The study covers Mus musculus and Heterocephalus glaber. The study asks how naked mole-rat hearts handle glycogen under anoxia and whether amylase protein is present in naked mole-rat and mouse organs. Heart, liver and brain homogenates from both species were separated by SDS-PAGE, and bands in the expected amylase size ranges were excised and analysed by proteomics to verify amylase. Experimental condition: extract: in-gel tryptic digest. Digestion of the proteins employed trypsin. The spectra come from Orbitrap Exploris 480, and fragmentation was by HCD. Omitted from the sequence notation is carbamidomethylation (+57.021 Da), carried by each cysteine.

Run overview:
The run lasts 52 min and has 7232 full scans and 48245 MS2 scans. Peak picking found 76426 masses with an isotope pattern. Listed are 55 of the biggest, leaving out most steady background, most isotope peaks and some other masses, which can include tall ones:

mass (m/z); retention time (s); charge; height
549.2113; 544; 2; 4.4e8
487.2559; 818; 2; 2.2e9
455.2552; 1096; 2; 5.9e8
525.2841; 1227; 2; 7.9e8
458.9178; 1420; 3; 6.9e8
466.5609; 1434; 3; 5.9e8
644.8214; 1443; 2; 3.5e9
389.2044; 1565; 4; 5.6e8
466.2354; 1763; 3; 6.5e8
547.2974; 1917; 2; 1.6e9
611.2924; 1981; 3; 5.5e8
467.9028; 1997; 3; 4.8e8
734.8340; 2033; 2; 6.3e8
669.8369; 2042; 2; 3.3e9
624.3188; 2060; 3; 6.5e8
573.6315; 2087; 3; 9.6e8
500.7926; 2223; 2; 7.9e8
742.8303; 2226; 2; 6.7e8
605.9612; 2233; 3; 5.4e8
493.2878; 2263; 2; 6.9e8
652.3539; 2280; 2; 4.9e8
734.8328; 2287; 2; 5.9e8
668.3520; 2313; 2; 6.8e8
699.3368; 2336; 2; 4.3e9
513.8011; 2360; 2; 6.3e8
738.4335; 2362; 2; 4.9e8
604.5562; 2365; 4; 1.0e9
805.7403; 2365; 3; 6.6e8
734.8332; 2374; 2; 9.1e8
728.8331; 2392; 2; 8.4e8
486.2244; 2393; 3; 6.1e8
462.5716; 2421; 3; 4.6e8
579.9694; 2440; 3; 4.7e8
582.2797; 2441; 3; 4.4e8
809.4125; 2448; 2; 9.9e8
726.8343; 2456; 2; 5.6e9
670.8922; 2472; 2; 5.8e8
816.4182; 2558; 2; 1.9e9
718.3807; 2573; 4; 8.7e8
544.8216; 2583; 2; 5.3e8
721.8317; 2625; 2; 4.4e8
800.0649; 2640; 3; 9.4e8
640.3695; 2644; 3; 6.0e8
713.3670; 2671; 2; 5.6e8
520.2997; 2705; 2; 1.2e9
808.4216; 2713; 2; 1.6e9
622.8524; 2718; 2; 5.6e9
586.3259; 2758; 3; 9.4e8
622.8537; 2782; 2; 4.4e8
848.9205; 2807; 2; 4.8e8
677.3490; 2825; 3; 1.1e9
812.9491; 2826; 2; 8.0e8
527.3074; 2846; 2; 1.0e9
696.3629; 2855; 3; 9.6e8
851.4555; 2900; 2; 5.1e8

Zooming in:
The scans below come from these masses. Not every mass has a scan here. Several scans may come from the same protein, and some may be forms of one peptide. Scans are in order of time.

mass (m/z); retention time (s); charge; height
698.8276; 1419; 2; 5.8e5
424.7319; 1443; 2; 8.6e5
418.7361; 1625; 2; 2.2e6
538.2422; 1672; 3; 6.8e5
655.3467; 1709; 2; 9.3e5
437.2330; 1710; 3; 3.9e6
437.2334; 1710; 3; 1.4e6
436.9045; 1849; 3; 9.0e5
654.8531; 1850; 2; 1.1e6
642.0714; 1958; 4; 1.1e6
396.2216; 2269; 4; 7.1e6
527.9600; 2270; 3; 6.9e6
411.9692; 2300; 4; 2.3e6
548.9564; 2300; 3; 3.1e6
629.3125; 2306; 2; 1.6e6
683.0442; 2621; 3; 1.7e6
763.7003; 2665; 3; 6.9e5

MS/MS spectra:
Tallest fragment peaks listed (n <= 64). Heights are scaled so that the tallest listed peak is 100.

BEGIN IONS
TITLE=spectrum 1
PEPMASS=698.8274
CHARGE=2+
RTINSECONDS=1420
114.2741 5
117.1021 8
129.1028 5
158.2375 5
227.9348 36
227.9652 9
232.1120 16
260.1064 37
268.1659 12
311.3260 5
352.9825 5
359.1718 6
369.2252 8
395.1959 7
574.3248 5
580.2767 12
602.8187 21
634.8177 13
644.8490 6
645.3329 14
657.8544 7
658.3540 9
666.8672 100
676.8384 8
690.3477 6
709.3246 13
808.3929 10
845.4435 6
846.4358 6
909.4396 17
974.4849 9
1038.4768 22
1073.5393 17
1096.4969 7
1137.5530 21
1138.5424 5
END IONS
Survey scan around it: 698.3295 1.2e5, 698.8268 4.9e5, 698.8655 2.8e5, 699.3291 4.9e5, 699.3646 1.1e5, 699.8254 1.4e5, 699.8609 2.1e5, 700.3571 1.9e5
Match: VCVETVEGGAM[+15.9949]TK
Estimated confidence: near certain, 99%
From: Isocitrate dehydrogenase [NADP] (IDH2, A0A0N8EUR8, Heterocephalus glaber)
Fragment assignments: 129.1028 (y1-H2O) | 232.1120 (a2) | 260.1064 (b2) | 359.1718 (b3) | 395.1959 (y3) | 580.2767 (y6) | 709.3246 (y7) | 808.3929 (y8) | 845.4435 (y9-CH4SO) | 909.4396 (y9) | 974.4849 (y10-CH4SO) | 1038.4768 (y10) | 1137.5530 (y11)

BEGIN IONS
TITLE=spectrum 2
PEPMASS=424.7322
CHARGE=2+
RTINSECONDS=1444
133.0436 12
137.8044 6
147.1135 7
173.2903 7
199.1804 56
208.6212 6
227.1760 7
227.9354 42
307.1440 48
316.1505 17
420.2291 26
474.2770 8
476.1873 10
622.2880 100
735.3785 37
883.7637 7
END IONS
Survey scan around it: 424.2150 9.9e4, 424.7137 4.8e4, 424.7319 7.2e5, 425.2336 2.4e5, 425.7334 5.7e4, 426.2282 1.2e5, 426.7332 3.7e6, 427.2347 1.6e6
Match: IISDLCK
Estimated confidence: near certain, 98%
From: Ubiquitin-conjugating enzyme E2 Q1 (Ube2q1, Q7TSS2, Mus musculus)
Fragment assignments: 133.0436 (imm C(cam)) | 147.1135 (y1) | 199.1804 (a2) | 227.1760 (b2) | 307.1440 (y2) | 316.1505 (int ISD) | 420.2291 (y3) | 622.2880 (y5) | 735.3785 (y6)

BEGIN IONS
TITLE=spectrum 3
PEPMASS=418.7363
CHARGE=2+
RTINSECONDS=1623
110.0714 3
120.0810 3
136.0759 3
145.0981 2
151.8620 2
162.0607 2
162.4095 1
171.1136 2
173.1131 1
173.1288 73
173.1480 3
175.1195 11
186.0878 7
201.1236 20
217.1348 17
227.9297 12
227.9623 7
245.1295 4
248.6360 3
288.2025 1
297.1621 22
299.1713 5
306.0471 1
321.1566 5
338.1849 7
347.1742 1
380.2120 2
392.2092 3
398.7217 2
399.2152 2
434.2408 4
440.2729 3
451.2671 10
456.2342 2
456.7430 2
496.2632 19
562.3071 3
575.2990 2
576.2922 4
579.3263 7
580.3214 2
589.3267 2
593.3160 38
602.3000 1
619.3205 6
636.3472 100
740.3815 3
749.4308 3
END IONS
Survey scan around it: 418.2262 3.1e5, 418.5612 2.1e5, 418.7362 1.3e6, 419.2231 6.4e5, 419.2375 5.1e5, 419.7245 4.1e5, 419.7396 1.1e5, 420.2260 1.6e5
Match: SLGQIYR
Estimated confidence: very likely, 85%
Runners-up: SLGQLYR (long shot, 10%)
The sequence fits with Ile and with Leu.
From: Vesicular glutamate transporter 2 (Slc17a6, Q8BLE7, Mus musculus) (or a close relative)
Fragment assignments (first sequence): 136.0759 (imm Y) | 171.1136 (int LG) | 173.1288 (a2) | 175.1195 (y1) | 186.0878 (int GQ) | 201.1236 (b2) | 299.1713 (int LGQ) | 321.1566 (y2-NH3) | 338.1849 (y2) | 434.2408 (y3-NH3) | 451.2671 (y3) | 579.3263 (y4) | 619.3205 (y5-NH3) | 636.3472 (y5) | 749.4308 (y6)

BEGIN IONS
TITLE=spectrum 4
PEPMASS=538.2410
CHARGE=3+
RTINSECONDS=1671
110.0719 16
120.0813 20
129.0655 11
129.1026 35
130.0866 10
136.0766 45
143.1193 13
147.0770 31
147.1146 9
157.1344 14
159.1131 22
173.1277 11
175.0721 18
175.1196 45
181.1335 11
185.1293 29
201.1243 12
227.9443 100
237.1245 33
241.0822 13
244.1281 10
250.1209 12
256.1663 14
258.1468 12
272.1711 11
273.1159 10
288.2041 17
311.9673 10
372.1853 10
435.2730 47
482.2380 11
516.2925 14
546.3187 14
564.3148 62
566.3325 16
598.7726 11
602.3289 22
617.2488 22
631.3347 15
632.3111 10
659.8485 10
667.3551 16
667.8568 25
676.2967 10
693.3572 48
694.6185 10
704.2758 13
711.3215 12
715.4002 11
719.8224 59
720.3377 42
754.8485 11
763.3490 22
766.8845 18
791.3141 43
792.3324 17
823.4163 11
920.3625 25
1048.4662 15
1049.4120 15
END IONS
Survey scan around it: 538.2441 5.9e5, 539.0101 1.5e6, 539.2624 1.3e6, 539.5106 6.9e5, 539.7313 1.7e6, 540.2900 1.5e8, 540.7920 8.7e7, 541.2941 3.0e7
Match: SSSREEDEEEFLR
Estimated confidence: near certain, 99%
From: Actin-binding LIM protein 1 (GW7_14653, G5BKA9, Heterocephalus glaber)
Fragment assignments: 120.0813 (imm F) | 147.0770 (a2) | 175.0721 (b2) | 175.1196 (y1) | 288.2041 (y2) | 435.2730 (y3) | 564.3148 (y4) | 676.2967 (b6) | 693.3572 (y5) | 711.3215 (y11-NH3++) | 719.8224 (y11++) | 763.3490 (y12++) | 791.3141 (b7) | 920.3625 (b8) | 1048.4662 (y8-H2O) | 1049.4120 (b9)

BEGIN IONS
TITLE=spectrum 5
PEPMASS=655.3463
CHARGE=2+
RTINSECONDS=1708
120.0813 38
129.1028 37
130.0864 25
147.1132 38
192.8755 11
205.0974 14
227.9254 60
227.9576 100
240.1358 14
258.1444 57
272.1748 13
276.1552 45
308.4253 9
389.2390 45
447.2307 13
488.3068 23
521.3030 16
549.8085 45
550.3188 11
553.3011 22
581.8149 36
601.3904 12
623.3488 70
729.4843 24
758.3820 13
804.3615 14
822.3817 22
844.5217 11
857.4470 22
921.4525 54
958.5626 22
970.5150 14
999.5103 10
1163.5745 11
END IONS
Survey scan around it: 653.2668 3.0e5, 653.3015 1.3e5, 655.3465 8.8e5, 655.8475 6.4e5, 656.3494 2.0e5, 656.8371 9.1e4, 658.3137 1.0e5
Match: FGM[+15.9949]NDKIVIEK
Estimated confidence: near certain, 99%
From: AP-2 complex subunit mu (Ap2m1, P84091, Mus musculus)
Fragment assignments: 120.0813 (imm F) | 129.1028 (y1-H2O) | 130.0864 (y1-NH3) | 147.1132 (y1) | 205.0974 (b2) | 258.1444 (y2-H2O) | 276.1552 (y2) | 389.2390 (y3) | 488.3068 (y4) | 521.3030 (y9-CH4SO++) | 549.8085 (y10-CH4SO++) | 553.3011 (y9++) | 581.8149 (y10++) | 601.3904 (y5) | 623.3488 (precursor-CH4SO++) | 729.4843 (y6) | 758.3820 (b7-CH4SO) | 804.3615 (b7-H2O) | 822.3817 (b7) | 844.5217 (y7) | 857.4470 (b8-CH4SO) | 921.4525 (b8) | 958.5626 (y8) | 1163.5745 (b10)

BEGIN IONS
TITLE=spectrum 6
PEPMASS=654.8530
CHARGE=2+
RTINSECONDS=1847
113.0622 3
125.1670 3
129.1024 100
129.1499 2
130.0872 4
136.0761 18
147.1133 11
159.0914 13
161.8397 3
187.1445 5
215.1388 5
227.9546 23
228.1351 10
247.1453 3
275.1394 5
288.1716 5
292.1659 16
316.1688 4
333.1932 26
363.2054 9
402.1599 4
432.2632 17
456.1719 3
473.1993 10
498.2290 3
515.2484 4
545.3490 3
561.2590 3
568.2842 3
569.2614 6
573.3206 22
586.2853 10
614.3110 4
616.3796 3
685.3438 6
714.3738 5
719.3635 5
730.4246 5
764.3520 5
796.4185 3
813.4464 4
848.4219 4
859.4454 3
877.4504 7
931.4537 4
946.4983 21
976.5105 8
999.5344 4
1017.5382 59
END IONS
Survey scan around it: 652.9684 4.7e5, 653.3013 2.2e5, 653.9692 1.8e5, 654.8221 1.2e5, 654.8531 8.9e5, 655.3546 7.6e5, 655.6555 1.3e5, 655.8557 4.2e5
Match: YKASENAIVWK
Estimated confidence: near certain, 99%
From: AP-2 complex subunit mu (Ap2m1, P84091, Mus musculus)
Fragment assignments: 129.1024 (y1-H2O) | 130.0872 (y1-NH3) | 136.0761 (imm Y) | 147.1133 (y1) | 159.0914 (imm W) | 275.1394 (b2-NH3) | 292.1659 (b2) | 316.1688 (y2-NH3) | 333.1932 (y2) | 363.2054 (b3) | 402.1599 (int ASEN) | 432.2632 (y3) | 545.3490 (y4) | 561.2590 (b5-H2O) | 573.3206 (y10++) | 616.3796 (y5) | 730.4246 (y6) | 764.3520 (b7) | 859.4454 (b8-H2O) | 877.4504 (b8) | 946.4983 (y8) | 976.5105 (b9) | 999.5344 (y9-H2O) | 1017.5382 (y9)

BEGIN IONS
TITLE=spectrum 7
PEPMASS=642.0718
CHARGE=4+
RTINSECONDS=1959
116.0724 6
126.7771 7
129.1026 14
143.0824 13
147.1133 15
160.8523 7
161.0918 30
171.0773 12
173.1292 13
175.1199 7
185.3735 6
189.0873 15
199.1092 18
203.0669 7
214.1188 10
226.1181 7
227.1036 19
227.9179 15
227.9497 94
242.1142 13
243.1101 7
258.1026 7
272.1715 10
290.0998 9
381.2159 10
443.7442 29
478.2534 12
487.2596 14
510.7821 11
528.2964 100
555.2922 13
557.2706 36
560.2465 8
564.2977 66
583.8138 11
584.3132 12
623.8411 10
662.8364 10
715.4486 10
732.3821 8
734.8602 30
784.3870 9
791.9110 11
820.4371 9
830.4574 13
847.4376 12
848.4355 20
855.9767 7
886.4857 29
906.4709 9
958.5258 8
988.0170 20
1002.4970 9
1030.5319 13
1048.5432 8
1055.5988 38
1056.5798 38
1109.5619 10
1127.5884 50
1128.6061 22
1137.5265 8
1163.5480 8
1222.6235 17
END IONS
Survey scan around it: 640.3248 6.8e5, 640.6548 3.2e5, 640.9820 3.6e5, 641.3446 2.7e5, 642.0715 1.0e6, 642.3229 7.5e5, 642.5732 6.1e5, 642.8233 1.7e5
Match: TSSDSIYSRPGSSIPGSPGHTIYAK
Estimated confidence: very likely, 90%
From: Actin-binding LIM protein 1 (GW7_14653, G5BKA9, Heterocephalus glaber)
Fragment assignments: 129.1026 (y1-H2O) | 147.1133 (y1) | 161.0918 (a2) | 171.0773 (b2-H2O) | 189.0873 (b2) | 242.1142 (int PGS) | 290.0998 (int SSD) | 381.2159 (y3) | 443.7442 (y8++) | 478.2534 (y9-H2O++) | 487.2596 (y9++) | 555.2922 (y11-H2O++) | 564.2977 (y11++) | 886.4857 (y8) | 906.4709 (y18++) | 988.0170 (y19++) | 1030.5319 (y10) | 1127.5884 (y11)

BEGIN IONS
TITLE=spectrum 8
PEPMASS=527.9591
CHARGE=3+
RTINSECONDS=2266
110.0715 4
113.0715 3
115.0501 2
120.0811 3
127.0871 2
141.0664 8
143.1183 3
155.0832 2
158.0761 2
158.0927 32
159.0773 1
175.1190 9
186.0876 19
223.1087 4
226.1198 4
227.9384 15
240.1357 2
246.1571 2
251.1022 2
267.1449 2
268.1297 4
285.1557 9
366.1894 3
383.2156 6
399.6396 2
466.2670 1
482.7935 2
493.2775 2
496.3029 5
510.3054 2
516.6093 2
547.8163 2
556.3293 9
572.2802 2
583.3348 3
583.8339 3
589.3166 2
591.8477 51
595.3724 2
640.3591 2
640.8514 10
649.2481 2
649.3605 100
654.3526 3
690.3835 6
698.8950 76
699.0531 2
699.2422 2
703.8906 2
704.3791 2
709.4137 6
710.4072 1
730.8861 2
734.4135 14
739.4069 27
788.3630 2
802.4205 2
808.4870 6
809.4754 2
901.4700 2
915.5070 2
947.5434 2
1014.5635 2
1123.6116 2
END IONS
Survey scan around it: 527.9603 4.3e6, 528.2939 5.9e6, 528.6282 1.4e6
Match: NAVDAFRVNVIHAR
Estimated confidence: near certain, 99%
From: AP-2 complex subunit mu (Ap2m1, P84091, Mus musculus)
Fragment assignments: 110.0715 (imm H) | 120.0811 (imm F) | 158.0927 (a2) | 175.1190 (y1) | 186.0876 (b2) | 246.1571 (y2) | 267.1449 (b3-H2O) | 268.1297 (b3-NH3) | 285.1557 (b3) | 366.1894 (y3-NH3) | 383.2156 (y3) | 466.2670 (y12+++) | 482.7935 (y8++) | 496.3029 (y4) | 547.8163 (y9-NH3++) | 556.3293 (y9++) | 583.3348 (y10-NH3++) | 583.8339 (y10-NH3++ M+1) | 591.8477 (y10++) | 595.3724 (y5) | 640.3591 (y11-H2O++) | 640.8514 (y11-NH3++) | 649.3605 (y11++) | 690.3835 (y12-NH3++) | 698.8950 (y12++) | 704.3791 (b13++) | 709.4137 (y6) | 734.4135 (y13++) | 808.4870 (y7)

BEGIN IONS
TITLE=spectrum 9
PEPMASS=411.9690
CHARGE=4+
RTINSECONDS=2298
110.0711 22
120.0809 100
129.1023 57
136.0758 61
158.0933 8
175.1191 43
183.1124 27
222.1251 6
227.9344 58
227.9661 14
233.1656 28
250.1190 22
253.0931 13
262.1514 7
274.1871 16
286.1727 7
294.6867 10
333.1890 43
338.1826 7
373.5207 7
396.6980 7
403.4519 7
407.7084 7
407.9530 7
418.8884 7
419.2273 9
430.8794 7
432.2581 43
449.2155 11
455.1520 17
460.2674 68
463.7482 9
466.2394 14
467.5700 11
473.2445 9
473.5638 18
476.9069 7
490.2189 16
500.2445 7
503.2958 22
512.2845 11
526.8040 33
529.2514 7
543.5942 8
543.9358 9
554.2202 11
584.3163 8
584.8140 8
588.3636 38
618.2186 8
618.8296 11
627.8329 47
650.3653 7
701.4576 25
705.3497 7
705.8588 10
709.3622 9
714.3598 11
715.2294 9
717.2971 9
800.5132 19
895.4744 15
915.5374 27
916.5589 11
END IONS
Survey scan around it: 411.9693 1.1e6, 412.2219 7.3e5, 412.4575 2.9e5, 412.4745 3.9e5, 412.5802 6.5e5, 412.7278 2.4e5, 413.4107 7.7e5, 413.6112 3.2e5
Match: LNYSDHDVIKWVR
Estimated confidence: near certain, 99%
From: AP-2 complex subunit mu (Ap2m1, P84091, Mus musculus)
Fragment assignments: 110.0711 (imm H) | 136.0758 (imm Y) | 158.0933 (y1-NH3) | 175.1191 (y1) | 222.1251 (y3-NH3++) | 253.0931 (int DH) | 274.1871 (y2) | 286.1727 (y4-NH3++) | 294.6867 (y4++) | 407.7084 (precursor-NH3++++) | 418.8884 (y10+++) | 455.1520 (int SDHD) | 460.2674 (y3) | 473.2445 (y11+++) | 526.8040 (y8++) | 529.2514 (b9++) | 584.3163 (y9++) | 584.8140 (y9++ M+1) | 588.3636 (y4) | 618.8296 (y10-H2O++) | 627.8329 (y10++) | 709.3622 (y11++) | 800.5132 (y6) | 915.5374 (y7)

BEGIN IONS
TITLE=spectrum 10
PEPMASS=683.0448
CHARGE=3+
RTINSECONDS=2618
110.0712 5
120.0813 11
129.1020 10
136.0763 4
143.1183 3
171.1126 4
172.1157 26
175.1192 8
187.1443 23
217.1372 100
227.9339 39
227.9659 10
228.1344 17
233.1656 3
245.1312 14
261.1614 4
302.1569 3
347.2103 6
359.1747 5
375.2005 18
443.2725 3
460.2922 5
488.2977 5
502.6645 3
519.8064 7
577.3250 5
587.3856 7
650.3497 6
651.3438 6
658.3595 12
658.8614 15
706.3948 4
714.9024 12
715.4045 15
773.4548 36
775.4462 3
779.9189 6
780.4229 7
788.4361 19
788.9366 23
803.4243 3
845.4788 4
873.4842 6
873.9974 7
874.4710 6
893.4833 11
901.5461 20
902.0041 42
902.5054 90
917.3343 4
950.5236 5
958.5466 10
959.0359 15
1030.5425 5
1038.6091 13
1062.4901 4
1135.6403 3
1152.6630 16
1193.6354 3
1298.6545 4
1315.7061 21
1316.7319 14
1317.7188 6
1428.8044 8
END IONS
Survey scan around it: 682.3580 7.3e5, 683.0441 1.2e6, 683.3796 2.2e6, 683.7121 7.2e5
Match: MIGGLFIYNHKGEVLISR
Estimated confidence: near certain, 99%
From: AP-2 complex subunit mu (Ap2m1, P84091, Mus musculus)
Fragment assignments: 110.0712 (imm H) | 120.0813 (imm F) | 136.0763 (imm Y) | 143.1183 (int IG-CO) | 171.1126 (int IG) | 175.1192 (y1) | 217.1372 (a2) | 228.1344 (int IGG) | 233.1656 (int LF-CO) | 245.1312 (b2) | 261.1614 (int LF) | 302.1569 (b3) | 359.1747 (b4) | 375.2005 (int GGLF) | 519.8064 (y9++) | 587.3856 (y5) | 658.3595 (y11++) | 658.8614 (y11++ M+1) | 706.3948 (y12-NH3++) | 714.9024 (y12++) | 715.4045 (y12++ M+1) | 773.4548 (y7) | 779.9189 (y13-NH3++) | 780.4229 (y13-NH3++ M+1) | 788.4361 (y13++) | 788.9366 (y13++ M+1) | 873.4842 (y15++) | 893.4833 (b16++) | 901.5461 (y8) | 902.0041 (y16++) | 958.5466 (y17++) | 1038.6091 (y9) | 1135.6403 (y10-NH3) | 1152.6630 (y10) | 1315.7061 (y11) | 1428.8044 (y12)

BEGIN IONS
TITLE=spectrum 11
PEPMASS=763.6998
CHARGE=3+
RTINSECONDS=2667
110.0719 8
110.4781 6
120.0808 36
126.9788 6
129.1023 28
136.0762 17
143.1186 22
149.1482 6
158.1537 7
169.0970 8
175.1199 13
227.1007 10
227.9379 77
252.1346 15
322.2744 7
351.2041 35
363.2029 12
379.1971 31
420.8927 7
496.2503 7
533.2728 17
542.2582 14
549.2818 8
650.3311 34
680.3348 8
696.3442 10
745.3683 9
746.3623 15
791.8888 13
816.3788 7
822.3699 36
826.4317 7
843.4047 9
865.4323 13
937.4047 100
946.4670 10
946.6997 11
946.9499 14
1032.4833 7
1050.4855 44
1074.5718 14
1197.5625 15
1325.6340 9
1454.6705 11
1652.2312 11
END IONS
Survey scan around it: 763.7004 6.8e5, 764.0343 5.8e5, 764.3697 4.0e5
Match: EPAVYFKEQFLDGDTWTSR
Estimated confidence: near certain, 99%
From: Calreticulin (CALR, A0A0N8ESM3, Heterocephalus glaber)
Fragment assignments: 120.0808 (imm F) | 136.0762 (imm Y) | 169.0970 (int PA) | 175.1199 (y1) | 227.1007 (b2) | 363.2029 (y3) | 379.1971 (b4-H2O) | 533.2728 (int FKEQ) | 542.2582 (b5-H2O) | 549.2818 (y4) | 650.3311 (y5) | 791.8888 (y13++) | 822.3699 (y7) | 865.4323 (y14++) | 937.4047 (y8) | 946.4670 (b8-H2O) | 946.9499 (y15++) | 1032.4833 (y9-H2O) | 1050.4855 (y9) | 1197.5625 (y10) | 1325.6340 (y11) | 1454.6705 (y12)

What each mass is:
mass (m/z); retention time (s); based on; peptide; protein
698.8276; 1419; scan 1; VCVETVEGGAM[+15.9949]TK; IDH2
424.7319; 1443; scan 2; IISDLCK; Ube2q1
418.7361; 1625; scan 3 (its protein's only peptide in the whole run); SLGQIYR; Slc17a6 (or a close relative) (rests on one peptide)
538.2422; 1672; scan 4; SSSREEDEEEFLR; Actin-binding LIM protein 1 (G5BKA9)
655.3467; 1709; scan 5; FGM[+15.9949]NDKIVIEK; Ap2m1
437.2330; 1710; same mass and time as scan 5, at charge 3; FGM[+15.9949]NDKIVIEK; Ap2m1
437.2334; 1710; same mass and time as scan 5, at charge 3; FGM[+15.9949]NDKIVIEK; Ap2m1
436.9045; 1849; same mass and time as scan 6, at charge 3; YKASENAIVWK; Ap2m1
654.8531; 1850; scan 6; YKASENAIVWK; Ap2m1
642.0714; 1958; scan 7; TSSDSIYSRPGSSIPGSPGHTIYAK; Actin-binding LIM protein 1 (G5BKA9)
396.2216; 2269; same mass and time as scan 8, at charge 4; NAVDAFRVNVIHAR; Ap2m1
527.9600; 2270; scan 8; NAVDAFRVNVIHAR; Ap2m1
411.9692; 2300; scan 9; LNYSDHDVIKWVR; Ap2m1
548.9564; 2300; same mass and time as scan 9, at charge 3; LNYSDHDVIKWVR; Ap2m1
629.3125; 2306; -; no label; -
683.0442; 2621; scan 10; MIGGLFIYNHKGEVLISR; Ap2m1
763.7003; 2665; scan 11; EPAVYFKEQFLDGDTWTSR; CALR

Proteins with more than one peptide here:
- Scans 4 and 7: 2 peptides of Actin-binding LIM protein 1 (GW7_14653, G5BKA9, Heterocephalus glaber). These scans cover residues 374-398 and 649-661 of its 849 residues.
- Scans 5, 6, 8, 9 and 10: 5 peptides of AP-2 complex subunit mu (Ap2m1, P84091, Mus musculus). These scans cover residues 1-18, 27-40, 214-224, 344-354 and 411-423 of its 435 residues.